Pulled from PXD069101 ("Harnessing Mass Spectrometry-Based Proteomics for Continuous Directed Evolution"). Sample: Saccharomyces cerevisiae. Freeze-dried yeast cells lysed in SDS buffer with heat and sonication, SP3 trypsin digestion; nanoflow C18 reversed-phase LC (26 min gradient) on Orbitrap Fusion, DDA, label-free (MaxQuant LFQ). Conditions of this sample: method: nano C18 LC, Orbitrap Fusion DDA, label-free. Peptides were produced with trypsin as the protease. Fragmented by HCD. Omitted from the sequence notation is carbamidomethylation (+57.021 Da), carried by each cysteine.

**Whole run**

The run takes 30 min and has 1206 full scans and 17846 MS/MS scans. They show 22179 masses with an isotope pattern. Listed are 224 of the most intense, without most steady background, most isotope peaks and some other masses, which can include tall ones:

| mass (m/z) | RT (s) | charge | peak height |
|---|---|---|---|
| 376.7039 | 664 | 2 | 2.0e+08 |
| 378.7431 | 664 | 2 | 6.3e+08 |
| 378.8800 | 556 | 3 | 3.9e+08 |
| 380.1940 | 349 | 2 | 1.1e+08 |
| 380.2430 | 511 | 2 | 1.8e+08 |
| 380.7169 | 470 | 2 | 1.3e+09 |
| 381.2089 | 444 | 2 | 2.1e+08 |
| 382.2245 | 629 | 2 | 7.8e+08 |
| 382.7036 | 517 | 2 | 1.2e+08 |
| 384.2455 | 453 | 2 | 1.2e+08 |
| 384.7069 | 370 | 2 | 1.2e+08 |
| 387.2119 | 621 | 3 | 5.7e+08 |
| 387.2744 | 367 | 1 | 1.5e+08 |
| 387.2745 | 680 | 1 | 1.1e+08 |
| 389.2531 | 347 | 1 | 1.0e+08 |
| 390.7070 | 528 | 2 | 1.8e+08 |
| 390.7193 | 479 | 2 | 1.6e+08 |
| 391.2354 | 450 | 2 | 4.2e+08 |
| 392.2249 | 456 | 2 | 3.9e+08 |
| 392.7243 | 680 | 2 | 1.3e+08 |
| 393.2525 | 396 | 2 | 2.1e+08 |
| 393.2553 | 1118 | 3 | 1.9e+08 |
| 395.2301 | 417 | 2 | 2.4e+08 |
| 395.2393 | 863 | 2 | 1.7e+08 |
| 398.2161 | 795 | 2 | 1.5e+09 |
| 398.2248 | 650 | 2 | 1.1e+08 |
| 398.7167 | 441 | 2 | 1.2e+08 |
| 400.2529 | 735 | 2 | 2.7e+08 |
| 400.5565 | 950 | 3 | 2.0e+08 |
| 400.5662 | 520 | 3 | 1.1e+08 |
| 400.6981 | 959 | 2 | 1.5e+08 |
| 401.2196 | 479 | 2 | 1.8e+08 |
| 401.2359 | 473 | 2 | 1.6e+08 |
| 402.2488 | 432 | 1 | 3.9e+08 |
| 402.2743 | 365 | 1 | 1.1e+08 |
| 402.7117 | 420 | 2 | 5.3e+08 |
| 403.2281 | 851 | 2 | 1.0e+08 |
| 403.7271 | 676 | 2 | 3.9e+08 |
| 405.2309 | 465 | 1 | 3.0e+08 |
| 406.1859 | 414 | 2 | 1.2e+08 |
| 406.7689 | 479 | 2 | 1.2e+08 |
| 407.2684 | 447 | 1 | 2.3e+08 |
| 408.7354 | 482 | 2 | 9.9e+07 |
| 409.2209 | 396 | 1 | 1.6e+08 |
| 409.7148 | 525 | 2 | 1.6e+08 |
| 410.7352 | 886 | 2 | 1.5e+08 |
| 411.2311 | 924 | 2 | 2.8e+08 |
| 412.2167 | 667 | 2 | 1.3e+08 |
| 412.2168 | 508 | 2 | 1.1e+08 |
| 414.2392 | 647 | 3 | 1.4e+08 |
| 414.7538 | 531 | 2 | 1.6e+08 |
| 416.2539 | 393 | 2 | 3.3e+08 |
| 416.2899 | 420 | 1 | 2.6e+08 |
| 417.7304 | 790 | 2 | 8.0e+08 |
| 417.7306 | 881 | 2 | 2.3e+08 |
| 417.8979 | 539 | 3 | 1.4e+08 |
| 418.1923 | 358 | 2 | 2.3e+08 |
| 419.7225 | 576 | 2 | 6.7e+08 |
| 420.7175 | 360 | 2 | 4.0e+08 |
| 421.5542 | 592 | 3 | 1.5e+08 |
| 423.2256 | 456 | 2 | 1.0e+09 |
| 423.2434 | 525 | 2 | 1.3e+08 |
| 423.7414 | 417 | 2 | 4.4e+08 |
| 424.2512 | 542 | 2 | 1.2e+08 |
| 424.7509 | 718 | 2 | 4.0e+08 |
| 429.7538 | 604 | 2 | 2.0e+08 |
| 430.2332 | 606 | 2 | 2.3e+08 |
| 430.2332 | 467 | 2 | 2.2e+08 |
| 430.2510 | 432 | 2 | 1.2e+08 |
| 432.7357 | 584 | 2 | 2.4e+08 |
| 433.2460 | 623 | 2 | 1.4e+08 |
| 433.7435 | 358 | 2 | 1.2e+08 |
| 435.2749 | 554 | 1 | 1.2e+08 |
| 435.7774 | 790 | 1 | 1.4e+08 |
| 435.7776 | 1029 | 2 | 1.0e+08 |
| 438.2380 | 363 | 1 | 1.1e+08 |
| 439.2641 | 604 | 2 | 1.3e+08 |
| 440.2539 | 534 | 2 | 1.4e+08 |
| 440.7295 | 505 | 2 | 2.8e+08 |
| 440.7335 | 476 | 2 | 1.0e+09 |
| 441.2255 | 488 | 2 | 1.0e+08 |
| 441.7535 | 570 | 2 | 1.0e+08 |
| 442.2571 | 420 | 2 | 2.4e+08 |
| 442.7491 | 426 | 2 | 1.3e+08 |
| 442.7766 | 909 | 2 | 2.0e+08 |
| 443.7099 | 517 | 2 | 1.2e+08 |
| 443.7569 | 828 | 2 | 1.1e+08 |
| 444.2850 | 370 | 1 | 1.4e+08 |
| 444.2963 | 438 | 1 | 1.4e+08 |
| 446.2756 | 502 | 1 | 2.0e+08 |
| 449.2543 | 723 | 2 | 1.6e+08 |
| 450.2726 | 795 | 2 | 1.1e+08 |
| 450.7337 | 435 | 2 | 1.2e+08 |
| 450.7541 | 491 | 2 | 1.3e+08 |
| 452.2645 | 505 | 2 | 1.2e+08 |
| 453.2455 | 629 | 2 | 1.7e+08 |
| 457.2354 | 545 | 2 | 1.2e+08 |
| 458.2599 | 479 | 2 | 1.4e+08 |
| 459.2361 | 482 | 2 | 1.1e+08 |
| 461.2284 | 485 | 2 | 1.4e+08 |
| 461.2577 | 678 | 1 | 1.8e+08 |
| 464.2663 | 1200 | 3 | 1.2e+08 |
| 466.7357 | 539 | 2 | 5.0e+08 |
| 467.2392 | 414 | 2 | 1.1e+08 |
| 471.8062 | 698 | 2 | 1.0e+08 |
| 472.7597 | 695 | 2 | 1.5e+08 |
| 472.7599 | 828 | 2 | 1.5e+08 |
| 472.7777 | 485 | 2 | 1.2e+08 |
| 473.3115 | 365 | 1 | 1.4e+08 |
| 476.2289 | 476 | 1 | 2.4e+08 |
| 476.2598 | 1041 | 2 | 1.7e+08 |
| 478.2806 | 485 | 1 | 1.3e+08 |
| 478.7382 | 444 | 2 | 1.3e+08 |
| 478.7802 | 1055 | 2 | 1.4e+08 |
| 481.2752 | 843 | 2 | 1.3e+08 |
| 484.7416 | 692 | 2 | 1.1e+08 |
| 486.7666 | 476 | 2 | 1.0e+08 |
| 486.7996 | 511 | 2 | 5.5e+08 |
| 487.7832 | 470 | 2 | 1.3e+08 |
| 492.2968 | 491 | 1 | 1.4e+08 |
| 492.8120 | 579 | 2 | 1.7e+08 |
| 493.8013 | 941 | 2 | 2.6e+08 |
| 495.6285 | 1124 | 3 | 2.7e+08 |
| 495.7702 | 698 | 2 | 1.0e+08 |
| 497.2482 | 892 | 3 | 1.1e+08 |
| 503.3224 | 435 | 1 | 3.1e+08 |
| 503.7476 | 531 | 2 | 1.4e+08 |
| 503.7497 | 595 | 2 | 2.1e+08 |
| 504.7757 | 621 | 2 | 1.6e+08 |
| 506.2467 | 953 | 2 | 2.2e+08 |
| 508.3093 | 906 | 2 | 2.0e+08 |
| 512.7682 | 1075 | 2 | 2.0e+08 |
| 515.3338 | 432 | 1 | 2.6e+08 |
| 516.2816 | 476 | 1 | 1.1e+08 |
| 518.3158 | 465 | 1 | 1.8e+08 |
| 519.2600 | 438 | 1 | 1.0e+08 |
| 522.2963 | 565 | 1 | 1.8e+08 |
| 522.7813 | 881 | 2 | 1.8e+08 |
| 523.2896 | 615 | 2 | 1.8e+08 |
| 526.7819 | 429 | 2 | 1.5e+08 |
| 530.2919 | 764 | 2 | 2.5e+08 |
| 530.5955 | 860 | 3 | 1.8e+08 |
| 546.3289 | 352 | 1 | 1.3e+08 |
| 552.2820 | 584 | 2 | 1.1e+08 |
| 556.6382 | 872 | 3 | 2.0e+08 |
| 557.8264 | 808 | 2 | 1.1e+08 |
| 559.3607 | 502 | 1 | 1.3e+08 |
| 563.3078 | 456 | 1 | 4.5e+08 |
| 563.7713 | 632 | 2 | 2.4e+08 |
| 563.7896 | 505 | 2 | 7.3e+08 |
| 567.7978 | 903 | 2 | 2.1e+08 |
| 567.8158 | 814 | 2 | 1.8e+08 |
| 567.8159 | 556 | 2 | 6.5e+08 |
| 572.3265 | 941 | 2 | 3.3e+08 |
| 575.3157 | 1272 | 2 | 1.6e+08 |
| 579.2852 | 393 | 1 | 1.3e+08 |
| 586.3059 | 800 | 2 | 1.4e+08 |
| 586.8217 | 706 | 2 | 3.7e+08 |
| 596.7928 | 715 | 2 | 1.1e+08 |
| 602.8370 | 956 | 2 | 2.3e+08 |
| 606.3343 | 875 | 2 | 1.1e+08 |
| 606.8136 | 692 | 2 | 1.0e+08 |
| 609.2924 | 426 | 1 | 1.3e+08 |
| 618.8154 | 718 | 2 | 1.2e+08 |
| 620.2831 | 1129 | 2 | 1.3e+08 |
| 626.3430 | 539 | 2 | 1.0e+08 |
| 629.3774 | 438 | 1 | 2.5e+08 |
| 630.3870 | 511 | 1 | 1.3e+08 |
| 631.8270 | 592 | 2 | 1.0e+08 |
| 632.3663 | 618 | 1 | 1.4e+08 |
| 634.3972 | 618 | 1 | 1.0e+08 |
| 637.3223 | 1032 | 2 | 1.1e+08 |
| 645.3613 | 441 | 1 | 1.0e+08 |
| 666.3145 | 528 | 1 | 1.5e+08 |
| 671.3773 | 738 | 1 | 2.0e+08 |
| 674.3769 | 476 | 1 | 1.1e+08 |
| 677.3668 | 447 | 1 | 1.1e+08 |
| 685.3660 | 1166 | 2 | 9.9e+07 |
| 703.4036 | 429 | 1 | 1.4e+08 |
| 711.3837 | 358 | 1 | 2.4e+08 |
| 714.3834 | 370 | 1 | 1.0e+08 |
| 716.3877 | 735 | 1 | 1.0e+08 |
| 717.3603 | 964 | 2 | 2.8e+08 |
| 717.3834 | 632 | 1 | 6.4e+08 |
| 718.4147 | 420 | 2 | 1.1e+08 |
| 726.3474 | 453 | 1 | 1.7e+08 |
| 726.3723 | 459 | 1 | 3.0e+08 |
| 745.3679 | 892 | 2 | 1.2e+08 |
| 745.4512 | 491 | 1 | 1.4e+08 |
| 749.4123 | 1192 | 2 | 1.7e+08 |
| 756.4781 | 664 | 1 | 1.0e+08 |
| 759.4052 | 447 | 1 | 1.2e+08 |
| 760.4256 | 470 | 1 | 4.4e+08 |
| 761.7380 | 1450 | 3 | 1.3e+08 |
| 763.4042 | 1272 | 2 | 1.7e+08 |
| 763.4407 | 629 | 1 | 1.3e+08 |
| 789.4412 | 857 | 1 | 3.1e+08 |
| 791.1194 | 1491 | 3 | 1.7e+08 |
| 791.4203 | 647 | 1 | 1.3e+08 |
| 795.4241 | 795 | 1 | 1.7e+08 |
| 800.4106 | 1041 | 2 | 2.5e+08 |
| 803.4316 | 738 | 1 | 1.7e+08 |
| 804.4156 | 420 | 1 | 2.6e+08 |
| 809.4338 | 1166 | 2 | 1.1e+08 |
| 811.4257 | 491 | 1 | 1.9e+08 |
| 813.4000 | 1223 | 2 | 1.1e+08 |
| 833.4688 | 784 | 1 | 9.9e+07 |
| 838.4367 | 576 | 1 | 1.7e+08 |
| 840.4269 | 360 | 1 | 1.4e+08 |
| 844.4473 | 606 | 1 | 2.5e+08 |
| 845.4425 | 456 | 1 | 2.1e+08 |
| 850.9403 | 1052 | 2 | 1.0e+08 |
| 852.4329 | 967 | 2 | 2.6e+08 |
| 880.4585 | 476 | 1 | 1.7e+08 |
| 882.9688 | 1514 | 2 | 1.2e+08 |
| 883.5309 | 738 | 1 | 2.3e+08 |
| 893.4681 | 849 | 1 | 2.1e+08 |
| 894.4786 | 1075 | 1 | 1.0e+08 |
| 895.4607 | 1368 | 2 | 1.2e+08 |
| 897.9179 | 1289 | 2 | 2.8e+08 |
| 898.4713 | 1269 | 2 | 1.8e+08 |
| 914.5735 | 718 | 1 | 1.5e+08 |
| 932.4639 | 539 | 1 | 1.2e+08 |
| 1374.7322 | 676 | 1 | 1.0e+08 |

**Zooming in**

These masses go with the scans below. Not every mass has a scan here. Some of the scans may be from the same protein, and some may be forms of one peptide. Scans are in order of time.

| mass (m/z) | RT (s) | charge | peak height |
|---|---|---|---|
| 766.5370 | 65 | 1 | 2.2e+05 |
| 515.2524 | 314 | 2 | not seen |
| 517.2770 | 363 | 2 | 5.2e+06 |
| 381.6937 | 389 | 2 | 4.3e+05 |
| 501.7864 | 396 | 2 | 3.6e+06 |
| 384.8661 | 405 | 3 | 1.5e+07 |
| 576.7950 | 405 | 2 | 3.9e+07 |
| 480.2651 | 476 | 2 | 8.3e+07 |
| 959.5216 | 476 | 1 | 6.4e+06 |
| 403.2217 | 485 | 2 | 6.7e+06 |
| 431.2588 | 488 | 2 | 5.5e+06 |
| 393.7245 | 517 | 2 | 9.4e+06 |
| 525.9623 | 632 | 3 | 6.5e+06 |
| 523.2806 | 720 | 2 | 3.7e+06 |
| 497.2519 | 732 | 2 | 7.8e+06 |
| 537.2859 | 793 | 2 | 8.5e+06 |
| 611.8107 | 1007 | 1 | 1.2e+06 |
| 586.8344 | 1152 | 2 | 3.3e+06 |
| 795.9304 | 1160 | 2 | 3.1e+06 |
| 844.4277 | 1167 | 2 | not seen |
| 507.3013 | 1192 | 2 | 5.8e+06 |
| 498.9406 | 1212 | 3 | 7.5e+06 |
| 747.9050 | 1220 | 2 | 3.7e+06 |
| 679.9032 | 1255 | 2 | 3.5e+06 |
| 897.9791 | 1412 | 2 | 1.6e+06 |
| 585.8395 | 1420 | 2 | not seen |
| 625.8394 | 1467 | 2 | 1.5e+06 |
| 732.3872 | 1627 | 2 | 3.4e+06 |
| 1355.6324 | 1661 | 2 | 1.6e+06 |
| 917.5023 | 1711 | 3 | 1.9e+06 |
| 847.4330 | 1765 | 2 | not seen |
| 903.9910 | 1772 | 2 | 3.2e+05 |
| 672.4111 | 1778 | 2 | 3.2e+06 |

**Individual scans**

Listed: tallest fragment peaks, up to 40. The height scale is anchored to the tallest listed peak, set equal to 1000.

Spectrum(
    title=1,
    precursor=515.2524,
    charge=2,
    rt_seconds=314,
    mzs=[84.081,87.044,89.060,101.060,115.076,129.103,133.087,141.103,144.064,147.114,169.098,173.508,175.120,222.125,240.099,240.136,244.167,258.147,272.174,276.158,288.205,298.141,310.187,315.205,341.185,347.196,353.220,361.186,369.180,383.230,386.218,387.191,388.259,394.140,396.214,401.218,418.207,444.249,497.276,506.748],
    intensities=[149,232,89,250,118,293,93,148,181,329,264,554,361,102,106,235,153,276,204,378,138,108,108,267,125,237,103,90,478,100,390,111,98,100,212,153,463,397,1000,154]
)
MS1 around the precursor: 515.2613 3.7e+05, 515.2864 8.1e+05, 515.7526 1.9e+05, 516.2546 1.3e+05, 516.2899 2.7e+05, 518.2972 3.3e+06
Rank 1: no confident match

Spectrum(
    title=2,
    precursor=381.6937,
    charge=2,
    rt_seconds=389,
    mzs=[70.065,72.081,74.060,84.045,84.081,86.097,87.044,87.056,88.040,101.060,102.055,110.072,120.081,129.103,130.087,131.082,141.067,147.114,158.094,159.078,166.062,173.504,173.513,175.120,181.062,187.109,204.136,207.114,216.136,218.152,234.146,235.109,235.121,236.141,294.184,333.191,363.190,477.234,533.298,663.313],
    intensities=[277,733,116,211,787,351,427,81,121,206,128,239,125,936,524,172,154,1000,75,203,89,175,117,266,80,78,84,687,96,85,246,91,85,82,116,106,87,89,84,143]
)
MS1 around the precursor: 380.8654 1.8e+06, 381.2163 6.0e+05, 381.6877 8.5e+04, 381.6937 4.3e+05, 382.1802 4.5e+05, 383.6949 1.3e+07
Rank 1: VGSADTGR (90%)
Protein: Ubiquitin carboxyl-terminal hydrolase RPN11 (RPN11, P43588)
Ions assigned: V immonium (72.081), T immonium (74.060), D immonium (88.040), a2 (129.103), y1-NH3 (158.094), y1 (175.120), a3 (216.136), y3 (333.191), y7 (663.313)

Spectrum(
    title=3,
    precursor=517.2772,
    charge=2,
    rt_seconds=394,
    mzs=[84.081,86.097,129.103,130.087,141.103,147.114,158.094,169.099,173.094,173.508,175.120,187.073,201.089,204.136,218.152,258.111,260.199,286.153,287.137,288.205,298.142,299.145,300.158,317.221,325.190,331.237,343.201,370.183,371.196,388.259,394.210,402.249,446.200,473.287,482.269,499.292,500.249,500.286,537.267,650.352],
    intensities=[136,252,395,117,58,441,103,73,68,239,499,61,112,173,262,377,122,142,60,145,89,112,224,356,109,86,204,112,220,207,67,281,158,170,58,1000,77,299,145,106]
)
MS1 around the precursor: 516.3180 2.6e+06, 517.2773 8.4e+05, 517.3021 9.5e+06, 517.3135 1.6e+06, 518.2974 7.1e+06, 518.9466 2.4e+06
Rank 1: unknown

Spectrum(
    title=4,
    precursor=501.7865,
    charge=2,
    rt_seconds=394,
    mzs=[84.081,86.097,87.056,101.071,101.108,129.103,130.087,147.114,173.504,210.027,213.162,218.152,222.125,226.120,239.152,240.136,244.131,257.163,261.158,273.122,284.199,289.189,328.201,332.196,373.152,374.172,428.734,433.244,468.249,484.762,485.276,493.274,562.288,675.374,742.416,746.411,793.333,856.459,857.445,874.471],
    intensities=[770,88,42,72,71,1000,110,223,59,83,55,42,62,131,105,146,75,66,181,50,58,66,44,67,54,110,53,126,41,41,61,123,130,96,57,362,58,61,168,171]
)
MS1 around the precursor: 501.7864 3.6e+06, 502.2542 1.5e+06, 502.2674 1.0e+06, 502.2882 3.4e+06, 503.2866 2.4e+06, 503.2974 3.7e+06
Rank 1: KQAIETANK (99%)
Protein: Import motor subunit, mitochondrial (SSC1, P0CS90)
Ions assigned: K-NH3 immonium (84.081), L/I immonium (86.097), N immonium (87.056), Q immonium (101.071), a1 (101.108), y1-H2O (129.103), y1-NH3 (130.087), y1 (147.114), b2-H2O (239.152), b2-NH3 (240.136), y2-NH3 (244.131), b2 (257.163), y2 (261.158), b3 (328.201), y3 (332.196), b8++ (428.734), y4 (433.244), precursor-NH3++ (493.274), y5 (562.288), y6 (675.374), b7 (742.416), y7 (746.411), b8 (856.459), y8-NH3 (857.445), y8 (874.471)

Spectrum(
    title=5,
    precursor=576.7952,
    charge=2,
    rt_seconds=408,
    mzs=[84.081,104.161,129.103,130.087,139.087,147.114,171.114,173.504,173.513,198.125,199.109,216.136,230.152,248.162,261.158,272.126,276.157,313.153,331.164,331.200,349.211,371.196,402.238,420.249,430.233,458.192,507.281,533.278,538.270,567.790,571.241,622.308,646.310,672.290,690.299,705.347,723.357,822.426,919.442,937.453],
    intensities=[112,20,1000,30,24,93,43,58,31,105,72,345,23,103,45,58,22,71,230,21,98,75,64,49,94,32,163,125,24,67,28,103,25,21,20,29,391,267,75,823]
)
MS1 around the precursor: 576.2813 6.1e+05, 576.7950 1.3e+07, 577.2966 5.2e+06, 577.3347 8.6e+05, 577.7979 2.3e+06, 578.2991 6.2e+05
Rank 1: SKDVTDSATTK (99%)
Protein: Suppressor protein STM1 (STM1, P39015)
Ions assigned: K-NH3 immonium (84.081), y1-H2O (129.103), y1-NH3 (130.087), y1 (147.114), b2-H2O (198.125), b2-NH3 (199.109), b2 (216.136), y2-H2O (230.152), y2 (248.162), b3-H2O (313.153), b3 (331.164), y3-H2O (331.200), y3 (349.211), y4-H2O (402.238), y4 (420.249), b4 (430.233), y5 (507.281), y10++ (533.278), precursor-H2O++ (567.790), y6 (622.308), b6 (646.310), y7-H2O (705.347), y7 (723.357), y8 (822.426), y9-H2O (919.442), y9 (937.453)

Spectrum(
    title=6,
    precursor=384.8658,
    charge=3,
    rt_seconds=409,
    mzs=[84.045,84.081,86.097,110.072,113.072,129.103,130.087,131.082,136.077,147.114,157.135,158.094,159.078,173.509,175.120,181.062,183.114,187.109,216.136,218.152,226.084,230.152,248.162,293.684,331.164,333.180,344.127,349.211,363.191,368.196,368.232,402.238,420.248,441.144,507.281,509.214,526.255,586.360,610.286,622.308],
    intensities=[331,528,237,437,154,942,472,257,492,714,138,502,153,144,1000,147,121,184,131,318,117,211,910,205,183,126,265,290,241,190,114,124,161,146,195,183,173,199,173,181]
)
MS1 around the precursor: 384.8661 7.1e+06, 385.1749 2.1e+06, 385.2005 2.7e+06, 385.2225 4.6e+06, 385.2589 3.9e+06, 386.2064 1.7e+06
The same neutral mass as scan 5, at another charge and at about the same time. The peaks in common include scan 5's b2, b3, y1, y2, y3, y4, y5 and y6.
Rank 1: SKDVTDSATTK (99%)
Protein: Suppressor protein STM1 (STM1, P39015)
Ions assigned: K-NH3 immonium (84.081), y1-H2O (129.103), y1-NH3 (130.087), y1 (147.114), b2 (216.136), y2-H2O (230.152), y2 (248.162), b3 (331.164), y3 (349.211), y4-H2O (402.238), y4 (420.248), y5 (507.281), y6 (622.308)

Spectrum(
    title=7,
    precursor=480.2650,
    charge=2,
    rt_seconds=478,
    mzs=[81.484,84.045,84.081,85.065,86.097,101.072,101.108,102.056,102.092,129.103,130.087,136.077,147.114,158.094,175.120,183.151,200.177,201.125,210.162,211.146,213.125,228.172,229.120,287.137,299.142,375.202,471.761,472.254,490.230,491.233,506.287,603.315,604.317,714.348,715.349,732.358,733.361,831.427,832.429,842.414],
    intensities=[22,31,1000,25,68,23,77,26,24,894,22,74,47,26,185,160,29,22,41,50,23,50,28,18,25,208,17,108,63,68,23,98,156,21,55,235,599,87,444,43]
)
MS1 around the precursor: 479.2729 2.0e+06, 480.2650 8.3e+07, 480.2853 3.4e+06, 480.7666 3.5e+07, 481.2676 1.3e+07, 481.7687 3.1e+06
Rank 1: KVELDAER (99%)
Protein: Suppressor protein STM1 (STM1, P39015)
Ions assigned: E-H2O immonium (84.045), K-NH3 immonium (84.081), L/I immonium (86.097), a1 (101.108), E immonium (102.056), y1-NH3 (158.094), y1 (175.120), a2 (200.177), b2-H2O (210.162), b2-NH3 (211.146), b2 (228.172), y2-NH3 (287.137), y3 (375.202), y4 (490.230), y5 (603.315), y6-H2O (714.348), y6 (732.358), y7 (831.427)

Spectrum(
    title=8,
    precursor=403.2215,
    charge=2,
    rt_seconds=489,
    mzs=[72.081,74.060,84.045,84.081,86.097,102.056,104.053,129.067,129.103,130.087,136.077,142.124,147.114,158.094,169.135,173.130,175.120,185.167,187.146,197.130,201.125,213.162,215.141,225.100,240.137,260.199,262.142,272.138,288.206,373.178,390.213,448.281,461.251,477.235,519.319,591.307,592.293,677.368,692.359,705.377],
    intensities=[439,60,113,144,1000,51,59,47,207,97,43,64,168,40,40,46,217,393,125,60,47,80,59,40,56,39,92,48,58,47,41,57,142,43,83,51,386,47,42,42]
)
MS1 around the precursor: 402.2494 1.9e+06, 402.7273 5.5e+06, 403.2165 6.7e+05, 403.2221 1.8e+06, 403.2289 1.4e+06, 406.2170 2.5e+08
Rank 1: ITLDTDK (40%); else LTSIEDK (25%)
Ions assigned under the best match: T immonium (74.060), K-NH3 immonium (84.081), L/I immonium (86.097), y1-H2O (129.103), y1-NH3 (130.087), y1 (147.114), a2 (187.146), b2-H2O (197.130), b2 (215.141), y2 (262.142), y5 (591.307), y6 (692.359)

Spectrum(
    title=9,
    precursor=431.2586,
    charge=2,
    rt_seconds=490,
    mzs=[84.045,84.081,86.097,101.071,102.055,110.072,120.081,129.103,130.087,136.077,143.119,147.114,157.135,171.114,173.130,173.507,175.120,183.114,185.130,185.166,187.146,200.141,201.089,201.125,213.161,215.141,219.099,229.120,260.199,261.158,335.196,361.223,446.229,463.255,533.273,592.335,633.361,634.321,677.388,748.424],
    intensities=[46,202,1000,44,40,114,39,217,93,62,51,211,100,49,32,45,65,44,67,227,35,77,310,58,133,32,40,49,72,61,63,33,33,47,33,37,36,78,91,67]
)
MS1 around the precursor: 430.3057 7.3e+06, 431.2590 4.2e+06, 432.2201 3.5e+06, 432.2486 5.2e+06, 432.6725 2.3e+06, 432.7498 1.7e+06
Rank 1: IATIQTSK (99%)
Protein: Multifunctional protein URA2 (URA2, P07259)
Ions assigned: Q-NH3 immonium (84.045), K-NH3 immonium (84.081), L/I immonium (86.097), Q immonium (101.071), y1-H2O (129.103), y1-NH3 (130.087), y1 (147.114), a2 (157.135), b2 (185.130), internal TI-CO (187.146), internal TI (215.141), y3 (335.196), y4-NH3 (446.229), y4 (463.255), y6 (677.388), y7 (748.424)

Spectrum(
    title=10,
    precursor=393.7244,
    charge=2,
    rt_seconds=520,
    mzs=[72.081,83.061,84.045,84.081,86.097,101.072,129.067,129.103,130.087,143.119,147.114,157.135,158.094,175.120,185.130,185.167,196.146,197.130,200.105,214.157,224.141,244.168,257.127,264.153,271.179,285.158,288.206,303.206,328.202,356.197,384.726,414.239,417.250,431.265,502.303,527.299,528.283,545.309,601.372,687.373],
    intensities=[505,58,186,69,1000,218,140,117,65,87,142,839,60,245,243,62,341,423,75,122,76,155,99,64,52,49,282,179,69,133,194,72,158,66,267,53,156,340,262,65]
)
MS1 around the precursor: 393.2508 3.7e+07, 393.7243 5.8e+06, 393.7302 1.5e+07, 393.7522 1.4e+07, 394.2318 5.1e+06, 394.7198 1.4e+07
Rank 1: VSINEPK (95%)
Protein: Multifunctional protein URA2 (URA2, P07259)
Ions assigned: V immonium (72.081), E-H2O immonium (84.045), K-NH3 immonium (84.081), L/I immonium (86.097), y1-H2O (129.103), y1-NH3 (130.087), y1 (147.114), y2 (244.168), b4 (414.239), y6 (687.373)

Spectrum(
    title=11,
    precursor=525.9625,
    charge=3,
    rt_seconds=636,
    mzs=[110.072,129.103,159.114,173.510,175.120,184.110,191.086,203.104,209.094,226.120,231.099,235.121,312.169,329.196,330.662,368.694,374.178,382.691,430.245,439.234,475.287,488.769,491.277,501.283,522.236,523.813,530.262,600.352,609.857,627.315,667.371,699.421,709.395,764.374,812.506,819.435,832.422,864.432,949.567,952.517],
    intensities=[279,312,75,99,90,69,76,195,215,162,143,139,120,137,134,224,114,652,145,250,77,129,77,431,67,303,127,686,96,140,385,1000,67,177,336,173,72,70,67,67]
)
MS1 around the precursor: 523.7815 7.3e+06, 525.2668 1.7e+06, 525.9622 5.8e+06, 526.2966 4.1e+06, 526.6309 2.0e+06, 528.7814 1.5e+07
Rank 1: NKDTAPHIVVATPGR (99%)
Protein: ATP-dependent RNA helicase SUB2 (SUB2, Q07478)
Ions assigned: H immonium (110.072), y1 (175.120), b2-NH3 (226.120), internal PH (235.121), y3-NH3 (312.169), y3 (329.196), b7-NH3++ (374.178), b7++ (382.691), y4 (430.245), b8++ (439.234), y9++ (475.287), b9++ (488.769), y5 (501.283), y10++ (523.813), b5 (530.262), y6 (600.352), y12++ (609.857), b6 (627.315), y13++ (667.371), y7 (699.421), b7 (764.374), y8 (812.506), y9 (949.567)

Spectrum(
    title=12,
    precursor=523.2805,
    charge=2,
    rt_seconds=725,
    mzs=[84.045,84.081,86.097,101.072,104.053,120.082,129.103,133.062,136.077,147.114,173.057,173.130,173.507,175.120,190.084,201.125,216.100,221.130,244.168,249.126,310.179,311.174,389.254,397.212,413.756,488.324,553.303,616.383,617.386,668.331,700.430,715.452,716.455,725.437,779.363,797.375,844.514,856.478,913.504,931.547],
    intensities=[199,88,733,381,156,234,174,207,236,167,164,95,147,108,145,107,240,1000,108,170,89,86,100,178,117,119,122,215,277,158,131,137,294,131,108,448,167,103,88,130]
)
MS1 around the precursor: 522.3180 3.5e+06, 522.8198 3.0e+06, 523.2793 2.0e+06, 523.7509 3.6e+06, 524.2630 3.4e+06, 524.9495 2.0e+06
Rank 1: ARPLSVTMGN (60%)
Protein: Translation initiation factor eIF2B subunit delta (GCD2, P12754), if the peptide is right
Ions assigned: L/I immonium (86.097), M immonium (104.053), y1 (133.062), y2-NH3 (173.057), y2 (190.084), b7 (725.437), b8 (856.478), b9 (913.504)

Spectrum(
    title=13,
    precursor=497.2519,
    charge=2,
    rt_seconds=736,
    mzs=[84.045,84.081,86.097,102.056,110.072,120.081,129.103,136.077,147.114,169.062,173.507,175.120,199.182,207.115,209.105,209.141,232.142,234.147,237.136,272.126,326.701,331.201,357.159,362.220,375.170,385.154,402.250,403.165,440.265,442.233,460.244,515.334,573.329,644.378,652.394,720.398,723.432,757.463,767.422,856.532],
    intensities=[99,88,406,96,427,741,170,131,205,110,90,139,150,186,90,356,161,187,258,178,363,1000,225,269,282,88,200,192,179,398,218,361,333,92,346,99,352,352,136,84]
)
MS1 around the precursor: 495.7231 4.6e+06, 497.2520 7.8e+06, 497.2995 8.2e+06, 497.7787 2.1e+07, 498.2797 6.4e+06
Rank 1: EGSFLEPSK (99%)
Protein: Nicotinate-nucleotide pyrophosphorylase [carboxylating] (BNA6, P43619)
Ions assigned: E-H2O immonium (84.045), K-NH3 immonium (84.081), L/I immonium (86.097), a1 (102.056), F immonium (120.081), y1-H2O (129.103), y1 (147.114), b2-H2O (169.062), y2 (234.147), y3 (331.201), b4-H2O (403.165), y4-H2O (442.233), y4 (460.244), y5 (573.329), y6 (720.398)

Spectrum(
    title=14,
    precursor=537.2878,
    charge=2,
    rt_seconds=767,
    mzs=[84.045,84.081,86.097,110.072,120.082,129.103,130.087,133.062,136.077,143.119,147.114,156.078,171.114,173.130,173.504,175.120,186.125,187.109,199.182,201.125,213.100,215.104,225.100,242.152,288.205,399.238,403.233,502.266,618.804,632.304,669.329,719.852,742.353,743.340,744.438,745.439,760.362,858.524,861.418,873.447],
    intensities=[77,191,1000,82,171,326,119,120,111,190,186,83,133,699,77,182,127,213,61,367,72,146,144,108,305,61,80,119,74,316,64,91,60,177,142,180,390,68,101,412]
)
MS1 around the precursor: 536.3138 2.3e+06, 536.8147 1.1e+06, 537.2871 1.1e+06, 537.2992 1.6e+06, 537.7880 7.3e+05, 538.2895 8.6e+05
Rank 1: SIIQNDDLR (99%)
Protein: Carrier protein YMC2, mitochondrial (YMC2, P38087)
Ions assigned: Q-NH3 immonium (84.045), L/I immonium (86.097), a2 (173.130), y1 (175.120), b2 (201.125), internal IQ (242.152), y2 (288.205), y3 (403.233), y5 (632.304), y6-H2O (742.353), y6-NH3 (743.340), y6 (760.362), y7 (873.447)

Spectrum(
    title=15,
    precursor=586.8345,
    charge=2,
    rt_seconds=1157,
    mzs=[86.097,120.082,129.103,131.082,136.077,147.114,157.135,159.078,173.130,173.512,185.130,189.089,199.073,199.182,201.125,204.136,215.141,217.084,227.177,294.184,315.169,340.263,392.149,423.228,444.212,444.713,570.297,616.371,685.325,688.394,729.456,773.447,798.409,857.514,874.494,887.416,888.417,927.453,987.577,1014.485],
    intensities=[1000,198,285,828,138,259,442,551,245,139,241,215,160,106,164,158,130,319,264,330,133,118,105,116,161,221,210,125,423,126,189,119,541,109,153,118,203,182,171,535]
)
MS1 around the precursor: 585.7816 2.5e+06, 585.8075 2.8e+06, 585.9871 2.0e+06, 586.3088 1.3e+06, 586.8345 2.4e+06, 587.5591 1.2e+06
Rank 1: ESVQIQDIIK (99%)
Protein: Prefoldin subunit 5 (GIM5, Q04493)
Ions assigned: L/I immonium (86.097), y1-H2O (129.103), y1 (147.114), a2 (189.089), b2-H2O (199.073), b2 (217.084), internal SVQ (315.169), b4 (444.212), y5 (616.371), y6 (729.456), y7 (857.514)

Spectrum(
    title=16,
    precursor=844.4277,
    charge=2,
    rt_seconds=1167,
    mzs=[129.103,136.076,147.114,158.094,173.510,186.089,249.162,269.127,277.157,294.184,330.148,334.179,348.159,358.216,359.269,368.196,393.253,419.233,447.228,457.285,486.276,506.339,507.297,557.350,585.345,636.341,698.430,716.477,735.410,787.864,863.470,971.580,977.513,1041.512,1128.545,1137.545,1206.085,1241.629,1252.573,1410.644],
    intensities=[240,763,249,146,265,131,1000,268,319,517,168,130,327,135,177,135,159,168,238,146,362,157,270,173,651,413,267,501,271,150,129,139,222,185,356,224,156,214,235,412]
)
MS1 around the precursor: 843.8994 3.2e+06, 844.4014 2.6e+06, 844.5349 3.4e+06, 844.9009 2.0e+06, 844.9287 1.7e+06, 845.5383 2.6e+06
Rank 1: PSYVLSGAAMNTVYSK (90%)
Protein: Multifunctional protein URA2 (URA2, P07259)
Ions assigned: y1-H2O (129.103), Y immonium (136.076), y1 (147.114), b3-H2O (330.148), b3 (348.159), a4 (419.233), b4 (447.228), y10 (1041.512), y11 (1128.545), y12 (1241.629)

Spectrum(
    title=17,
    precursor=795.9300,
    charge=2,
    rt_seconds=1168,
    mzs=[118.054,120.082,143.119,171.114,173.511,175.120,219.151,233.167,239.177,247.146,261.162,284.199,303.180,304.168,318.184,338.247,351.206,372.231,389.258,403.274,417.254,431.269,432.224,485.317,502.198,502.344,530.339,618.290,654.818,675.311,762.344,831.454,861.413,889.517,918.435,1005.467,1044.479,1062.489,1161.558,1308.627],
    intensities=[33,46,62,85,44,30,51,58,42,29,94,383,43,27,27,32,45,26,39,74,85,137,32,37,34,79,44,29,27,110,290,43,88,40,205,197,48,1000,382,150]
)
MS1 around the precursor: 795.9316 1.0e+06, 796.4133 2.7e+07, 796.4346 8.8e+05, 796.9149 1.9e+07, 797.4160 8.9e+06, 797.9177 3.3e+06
Rank 1: LLNASNFPAITVHGH (55%)
Protein: ATP-dependent RNA helicase SUB2 (SUB2, Q07478), if the peptide is right
Ions assigned: F immonium (120.082), y8 (831.454), y11-H2O (1161.558)

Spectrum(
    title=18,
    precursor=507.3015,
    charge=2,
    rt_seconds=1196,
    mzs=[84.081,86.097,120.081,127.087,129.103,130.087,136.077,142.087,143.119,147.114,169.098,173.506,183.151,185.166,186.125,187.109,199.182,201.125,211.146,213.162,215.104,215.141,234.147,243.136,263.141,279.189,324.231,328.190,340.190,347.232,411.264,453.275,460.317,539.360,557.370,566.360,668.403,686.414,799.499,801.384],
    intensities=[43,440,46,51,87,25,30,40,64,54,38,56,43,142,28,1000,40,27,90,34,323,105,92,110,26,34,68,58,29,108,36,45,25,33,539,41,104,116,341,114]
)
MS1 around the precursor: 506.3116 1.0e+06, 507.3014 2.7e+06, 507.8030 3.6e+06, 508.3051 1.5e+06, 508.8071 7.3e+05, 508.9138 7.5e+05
Rank 1: DVLEPLLSK (99%)
Protein: Aminomethyltransferase, mitochondrial (GCV1, P48015)
Ions assigned: K-NH3 immonium (84.081), L/I immonium (86.097), y1-H2O (129.103), y1-NH3 (130.087), y1 (147.114), internal PL-CO (183.151), internal VL-CO (185.166), a2 (187.109), internal LS (201.125), internal PL (211.146), internal VL (213.162), b2 (215.104), internal LE-CO (215.141), y2 (234.147), internal LE (243.136), y5++ (279.189), internal PLL (324.231), b3 (328.190), internal LEP (340.190), y3 (347.232), internal PLLS (411.264), internal LEPL (453.275), y4 (460.317), y5-H2O (539.360), y5 (557.370), y6-H2O (668.403), y6 (686.414), y7 (799.499)

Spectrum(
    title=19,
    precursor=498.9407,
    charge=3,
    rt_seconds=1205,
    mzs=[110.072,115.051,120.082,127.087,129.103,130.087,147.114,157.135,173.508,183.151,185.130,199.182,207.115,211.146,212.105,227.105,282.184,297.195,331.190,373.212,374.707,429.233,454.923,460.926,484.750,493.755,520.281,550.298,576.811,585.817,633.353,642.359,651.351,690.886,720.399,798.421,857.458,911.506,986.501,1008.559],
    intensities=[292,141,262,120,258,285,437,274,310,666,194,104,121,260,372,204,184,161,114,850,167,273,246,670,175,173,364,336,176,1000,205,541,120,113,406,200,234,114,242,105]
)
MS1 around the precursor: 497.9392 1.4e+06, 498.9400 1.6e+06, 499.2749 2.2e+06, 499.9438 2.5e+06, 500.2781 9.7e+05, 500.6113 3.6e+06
Rank 1: GGPLAIEHSIFPEK (99%)
Protein: Imidazoleglycerol-phosphate dehydratase (HIS3, P06633)
Ions assigned: H immonium (110.072), b2 (115.051), F immonium (120.082), y1-H2O (129.103), y1-NH3 (130.087), y1 (147.114), internal LA-CO (157.135), internal PL-CO (183.151), internal LA (185.130), internal PL (211.146), b3 (212.105), internal PE (227.105), internal PLA (282.184), y3 (373.212), y7++ (429.233), y12+++ (460.926), y8-H2O++ (484.750), y8++ (493.755), y4 (520.281), y9++ (550.298), y10-H2O++ (576.811), y10++ (585.817), y11-H2O++ (633.353), y11++ (642.359), y12++ (690.886), y6 (720.399), y7 (857.458), y8 (986.501)

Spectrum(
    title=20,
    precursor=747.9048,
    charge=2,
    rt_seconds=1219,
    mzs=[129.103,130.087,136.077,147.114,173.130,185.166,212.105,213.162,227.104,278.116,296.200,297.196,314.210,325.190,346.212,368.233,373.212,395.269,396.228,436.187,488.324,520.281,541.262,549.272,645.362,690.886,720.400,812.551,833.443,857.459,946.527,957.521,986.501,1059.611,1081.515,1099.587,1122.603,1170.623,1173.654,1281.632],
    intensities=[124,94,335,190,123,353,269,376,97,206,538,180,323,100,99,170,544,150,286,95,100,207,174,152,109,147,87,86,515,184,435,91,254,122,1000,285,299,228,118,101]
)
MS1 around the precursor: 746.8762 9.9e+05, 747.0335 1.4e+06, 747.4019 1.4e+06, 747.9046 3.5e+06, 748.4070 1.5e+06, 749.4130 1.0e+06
The same neutral mass as scan 19, in a different charge state and at about the same time. Recurring here: that scan's b3, y1, y3, y4, y6, y7, y8 and y12++.
Rank 1: GGPLAIEHSIFPEK (99%)
Protein: Imidazoleglycerol-phosphate dehydratase (HIS3, P06633)
Ions assigned: y1-H2O (129.103), y1-NH3 (130.087), y1 (147.114), b3 (212.105), a4 (297.196), b4 (325.190), a5 (368.233), y3 (373.212), internal PLAI (395.269), b5 (396.228), y4 (520.281), y12++ (690.886), y6 (720.400), y7 (857.459), b10-H2O (957.521), y8 (986.501), y9 (1099.587), b11 (1122.603), y10 (1170.623)

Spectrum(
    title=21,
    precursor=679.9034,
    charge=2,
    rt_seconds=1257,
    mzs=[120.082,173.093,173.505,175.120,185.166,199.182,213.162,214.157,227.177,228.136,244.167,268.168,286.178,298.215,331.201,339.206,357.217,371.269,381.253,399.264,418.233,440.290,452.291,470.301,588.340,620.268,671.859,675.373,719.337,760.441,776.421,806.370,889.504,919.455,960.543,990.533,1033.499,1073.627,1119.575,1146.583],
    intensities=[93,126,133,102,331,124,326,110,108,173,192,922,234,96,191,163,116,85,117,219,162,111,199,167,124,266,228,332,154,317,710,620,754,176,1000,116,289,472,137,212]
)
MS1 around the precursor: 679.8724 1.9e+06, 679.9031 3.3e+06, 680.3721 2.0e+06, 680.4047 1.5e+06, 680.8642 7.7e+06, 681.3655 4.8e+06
Rank 1: ATILALTSAVSSPK (99%)
Protein: Translation initiation factor eIF2B subunit delta (GCD2, P12754)
Ions assigned: b2 (173.093), internal IL-CO (199.182), internal IL (227.177), y2 (244.167), b3-H2O (268.168), b3 (286.178), internal ILA (298.215), y3 (331.201), a4 (371.269), b4-H2O (381.253), b4 (399.264), y4 (418.233), b5-H2O (452.291), b5 (470.301), y6 (588.340), y7 (675.373), y8 (776.421), y9 (889.504), y10 (960.543), y11 (1073.627)

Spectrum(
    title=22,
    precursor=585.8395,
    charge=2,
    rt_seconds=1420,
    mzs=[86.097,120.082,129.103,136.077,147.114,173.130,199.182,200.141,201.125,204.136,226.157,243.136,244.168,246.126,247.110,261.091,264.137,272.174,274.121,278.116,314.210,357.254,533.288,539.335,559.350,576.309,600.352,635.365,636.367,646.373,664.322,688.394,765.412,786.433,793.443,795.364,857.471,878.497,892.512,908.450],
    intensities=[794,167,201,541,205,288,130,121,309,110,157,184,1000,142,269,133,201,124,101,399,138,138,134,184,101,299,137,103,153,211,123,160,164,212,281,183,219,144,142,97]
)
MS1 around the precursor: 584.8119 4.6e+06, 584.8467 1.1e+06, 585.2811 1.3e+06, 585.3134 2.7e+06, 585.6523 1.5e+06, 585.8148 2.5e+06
Rank 1: SLLAWTNIPR (85%); else SLLAWTNLPR (10%)
Protein: Peroxiredoxin TSA1 (TSA1, P34760) (or a close relative)
Ions assigned under the best match: L/I immonium (86.097), a2 (173.130), b2 (201.125), y2 (272.174), b3 (314.210), y5 (600.352), y6 (786.433), y7 (857.471)

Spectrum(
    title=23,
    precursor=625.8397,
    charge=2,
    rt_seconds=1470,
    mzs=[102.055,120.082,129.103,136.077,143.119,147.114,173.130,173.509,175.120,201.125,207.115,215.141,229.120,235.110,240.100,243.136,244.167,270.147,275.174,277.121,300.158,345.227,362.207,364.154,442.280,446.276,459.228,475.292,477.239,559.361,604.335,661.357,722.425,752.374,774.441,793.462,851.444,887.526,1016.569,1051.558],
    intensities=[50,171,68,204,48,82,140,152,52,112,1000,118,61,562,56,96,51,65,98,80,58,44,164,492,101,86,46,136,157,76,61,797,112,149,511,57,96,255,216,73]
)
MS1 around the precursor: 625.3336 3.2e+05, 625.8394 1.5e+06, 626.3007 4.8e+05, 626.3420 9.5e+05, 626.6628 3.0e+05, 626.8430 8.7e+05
Rank 1: SFELLGELSGAK (99%)
Protein: Ribosomal RNA-processing protein 9 (RRP9, Q06506)
Ions assigned: E immonium (102.055), F immonium (120.082), y1-H2O (129.103), y1 (147.114), y2-NH3 (201.125), a2 (207.115), internal EL-CO (215.141), b2 (235.110), internal EL (243.136), y3 (275.174), internal FE (277.121), internal LGE (300.158), y4 (362.207), b3 (364.154), b4-H2O (459.228), y5 (475.292), b4 (477.239), y6 (604.335), y7 (661.357), y8 (774.441), y9 (887.526), y10 (1016.569)

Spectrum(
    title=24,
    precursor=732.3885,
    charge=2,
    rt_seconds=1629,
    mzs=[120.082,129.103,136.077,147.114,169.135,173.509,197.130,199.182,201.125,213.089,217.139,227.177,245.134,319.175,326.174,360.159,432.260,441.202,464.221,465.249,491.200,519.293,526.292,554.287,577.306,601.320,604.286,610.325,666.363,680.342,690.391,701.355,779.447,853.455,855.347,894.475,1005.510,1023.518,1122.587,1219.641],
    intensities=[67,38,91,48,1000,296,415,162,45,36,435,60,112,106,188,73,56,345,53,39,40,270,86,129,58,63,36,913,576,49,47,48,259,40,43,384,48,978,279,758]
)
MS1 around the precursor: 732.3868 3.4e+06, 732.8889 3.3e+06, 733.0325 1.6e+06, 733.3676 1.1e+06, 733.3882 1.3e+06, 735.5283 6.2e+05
Rank 1: LMPVEDIFSISGR (99%)
Protein: Elongation factor Tu, mitochondrial (TUF1, P02992)
Ions assigned: F immonium (120.082), internal PV-CO (169.135), internal PV (197.130), internal SI (201.125), a2 (217.139), b2 (245.134), y3 (319.175), internal PVE (326.174), y4 (432.260), internal PVED (441.202), y5 (519.293), internal PVEDI (554.287), y11-H2O++ (601.320), y11++ (610.325), y6 (666.363), internal PVEDIF (701.355), y7 (779.447), y8 (894.475), y9-H2O (1005.510), y9 (1023.518), y10 (1122.587), y11 (1219.641)

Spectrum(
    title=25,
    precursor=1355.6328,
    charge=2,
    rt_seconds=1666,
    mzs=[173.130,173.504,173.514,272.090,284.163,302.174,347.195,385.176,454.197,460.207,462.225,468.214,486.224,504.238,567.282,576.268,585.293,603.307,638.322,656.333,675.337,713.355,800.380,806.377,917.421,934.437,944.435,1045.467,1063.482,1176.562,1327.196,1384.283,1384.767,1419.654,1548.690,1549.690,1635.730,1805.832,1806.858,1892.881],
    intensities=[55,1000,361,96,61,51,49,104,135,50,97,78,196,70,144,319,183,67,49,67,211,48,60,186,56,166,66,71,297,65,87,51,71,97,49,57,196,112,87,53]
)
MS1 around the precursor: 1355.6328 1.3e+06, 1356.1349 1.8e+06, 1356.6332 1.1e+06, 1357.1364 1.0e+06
Rank 1: DSSITVAGSSGLSENEIEQMVNDAEK (99%)
Protein: Import motor subunit, mitochondrial (SSC1, P0CS90)
Ions assigned: b3-H2O (272.090), internal SIT-H2O (284.163), internal SIT (302.174), y3 (347.195), b4-H2O (385.176), y4 (462.225), b5-H2O (486.224), b5 (504.238), y5 (576.268), b6-H2O (585.293), b6 (603.307), b7-H2O (656.333), y6 (675.337), b8-H2O (713.355), b9-H2O (800.380), y7 (806.377), y8 (934.437), b11-H2O (944.435), y9-H2O (1045.467), y9 (1063.482), y10 (1176.562), y12 (1419.654), y13 (1548.690), y13 isotope (1549.690), y14 (1635.730), y16 (1805.832), y17 (1892.881)

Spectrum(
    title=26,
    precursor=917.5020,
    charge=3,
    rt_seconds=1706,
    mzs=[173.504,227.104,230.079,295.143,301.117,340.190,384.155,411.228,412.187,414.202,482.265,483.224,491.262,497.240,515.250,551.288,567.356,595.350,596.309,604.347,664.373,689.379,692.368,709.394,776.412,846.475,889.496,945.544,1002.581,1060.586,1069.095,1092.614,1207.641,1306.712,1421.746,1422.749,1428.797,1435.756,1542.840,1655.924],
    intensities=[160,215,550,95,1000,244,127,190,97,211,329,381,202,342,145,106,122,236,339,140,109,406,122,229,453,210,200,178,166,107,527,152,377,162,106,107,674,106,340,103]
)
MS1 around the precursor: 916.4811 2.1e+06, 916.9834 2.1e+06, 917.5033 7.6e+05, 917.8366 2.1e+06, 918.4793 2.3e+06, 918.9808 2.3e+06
Rank 1: NDAITVPEIAALNPDTLLISPGPGHPK (90%)
Protein: Multifunctional tryptophan biosynthesis protein (TRP3, P00937)
Ions assigned: internal PE (227.104), b2 (230.079), b3 (301.117), internal PEI (340.190), internal PEIA (411.228), b4 (414.202), internal PEIAA (482.265), b5-H2O (497.240), b5 (515.250), internal PEIAAL (595.350), b6-H2O (596.309), y7 (689.379), y8 (776.412), y9 (889.496), y10 (1002.581), y21-NH3++ (1060.586), y21++ (1069.095), y14 (1428.797), y15 (1542.840), y16 (1655.924)

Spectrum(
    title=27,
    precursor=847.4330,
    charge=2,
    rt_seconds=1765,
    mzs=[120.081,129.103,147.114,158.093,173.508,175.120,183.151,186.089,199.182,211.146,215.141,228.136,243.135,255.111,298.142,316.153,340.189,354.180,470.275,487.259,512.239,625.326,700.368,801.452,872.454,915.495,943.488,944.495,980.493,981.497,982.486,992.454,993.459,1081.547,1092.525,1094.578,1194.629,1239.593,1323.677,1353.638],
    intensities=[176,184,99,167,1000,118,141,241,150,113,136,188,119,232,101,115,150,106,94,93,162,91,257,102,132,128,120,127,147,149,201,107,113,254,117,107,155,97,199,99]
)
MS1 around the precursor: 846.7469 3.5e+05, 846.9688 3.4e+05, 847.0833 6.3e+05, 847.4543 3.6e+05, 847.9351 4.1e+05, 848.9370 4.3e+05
Rank 1: unknown

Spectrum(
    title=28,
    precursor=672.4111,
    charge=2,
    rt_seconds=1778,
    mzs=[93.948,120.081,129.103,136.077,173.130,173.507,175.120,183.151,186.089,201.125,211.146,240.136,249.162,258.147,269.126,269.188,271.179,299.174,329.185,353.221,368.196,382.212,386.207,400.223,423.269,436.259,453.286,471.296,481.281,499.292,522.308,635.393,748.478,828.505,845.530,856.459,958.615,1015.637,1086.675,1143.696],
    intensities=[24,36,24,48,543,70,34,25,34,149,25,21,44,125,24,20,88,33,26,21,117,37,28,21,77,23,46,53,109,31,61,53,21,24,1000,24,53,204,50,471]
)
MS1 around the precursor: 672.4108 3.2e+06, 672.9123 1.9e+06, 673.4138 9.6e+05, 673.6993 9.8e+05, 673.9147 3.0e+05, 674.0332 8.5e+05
Rank 1: TVGAGLPIISFLR (99%)
Protein: Homoserine dehydrogenase (HOM6, P31116)
Ions assigned: F immonium (120.081), a2 (173.130), y1 (175.120), internal LP-CO (183.151), internal GAG (186.089), b2 (201.125), internal LP (211.146), b3-H2O (240.136), b3 (258.147), y2-NH3 (271.179), internal GAGL (299.174), b4 (329.185), b5-H2O (368.196), b5 (386.207), y7++ (423.269), y8-NH3++ (471.296), b6-H2O (481.281), b6 (499.292), y4 (522.308), y5 (635.393), y6 (748.478), y7-NH3 (828.505), y7 (845.530), y8 (958.615), y9 (1015.637), y10 (1086.675), y11 (1143.696)

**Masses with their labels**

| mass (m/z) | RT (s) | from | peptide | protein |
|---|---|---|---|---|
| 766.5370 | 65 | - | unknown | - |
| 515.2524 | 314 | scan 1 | unknown | - |
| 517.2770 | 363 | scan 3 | unknown | - |
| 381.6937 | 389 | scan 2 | VGSADTGR | RPN11 |
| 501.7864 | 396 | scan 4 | KQAIETANK | SSC1 |
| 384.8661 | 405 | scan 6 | SKDVTDSATTK | STM1 |
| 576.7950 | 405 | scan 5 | SKDVTDSATTK | STM1 |
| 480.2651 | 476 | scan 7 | KVELDAER | STM1 |
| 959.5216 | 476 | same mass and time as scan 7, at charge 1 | KVELDAER | STM1 |
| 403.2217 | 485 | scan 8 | ITLDTDK (only a guess) | - |
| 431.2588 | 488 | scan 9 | IATIQTSK | URA2 |
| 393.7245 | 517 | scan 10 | VSINEPK | URA2 |
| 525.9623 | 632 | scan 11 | NKDTAPHIVVATPGR | SUB2 |
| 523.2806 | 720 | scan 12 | ARPLSVTMGN (uncertain) | GCD2, if the peptide is right |
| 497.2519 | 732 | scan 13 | EGSFLEPSK | BNA6 |
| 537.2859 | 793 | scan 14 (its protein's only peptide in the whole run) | SIIQNDDLR | YMC2 (rests on one peptide) |
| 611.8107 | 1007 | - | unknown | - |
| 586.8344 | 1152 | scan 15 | ESVQIQDIIK | GIM5 |
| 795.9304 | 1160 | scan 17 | LLNASNFPAITVHGH (uncertain) | SUB2, if the peptide is right |
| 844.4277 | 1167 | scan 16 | PSYVLSGAAMNTVYSK | URA2 |
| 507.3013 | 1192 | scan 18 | DVLEPLLSK | GCV1 |
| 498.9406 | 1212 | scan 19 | GGPLAIEHSIFPEK | HIS3 |
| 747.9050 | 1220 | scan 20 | GGPLAIEHSIFPEK | HIS3 |
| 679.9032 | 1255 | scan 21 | ATILALTSAVSSPK | GCD2 |
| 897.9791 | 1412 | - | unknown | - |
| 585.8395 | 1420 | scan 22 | SLLAWTNIPR | TSA1 (or a close relative) |
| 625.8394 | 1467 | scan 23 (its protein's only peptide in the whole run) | SFELLGELSGAK | RRP9 (rests on one peptide) |
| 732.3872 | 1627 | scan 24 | LMPVEDIFSISGR | TUF1 |
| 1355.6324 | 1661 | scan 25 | DSSITVAGSSGLSENEIEQMVNDAEK | SSC1 |
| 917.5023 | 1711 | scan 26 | NDAITVPEIAALNPDTLLISPGPGHPK | TRP3 |
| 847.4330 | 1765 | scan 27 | unknown | - |
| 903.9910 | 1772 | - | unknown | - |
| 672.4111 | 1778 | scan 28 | TVGAGLPIISFLR | HOM6 |

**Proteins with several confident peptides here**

- Scans 4 and 25: 2 peptides of Import motor subunit, mitochondrial (SSC1, P0CS90). These scans cover residues 519-544 and 553-561 of its 654 residues.
- Scans 5, 6 and 7: 2 peptides of Suppressor protein STM1 (STM1, P39015). These scans cover residues 73-83 and 171-178 of its 273 residues.
- Scans 9, 10 and 16: 3 peptides of Multifunctional protein URA2 (URA2, P07259). These scans cover residues 199-205, 482-489 and 1136-1151 of its 2214 residues.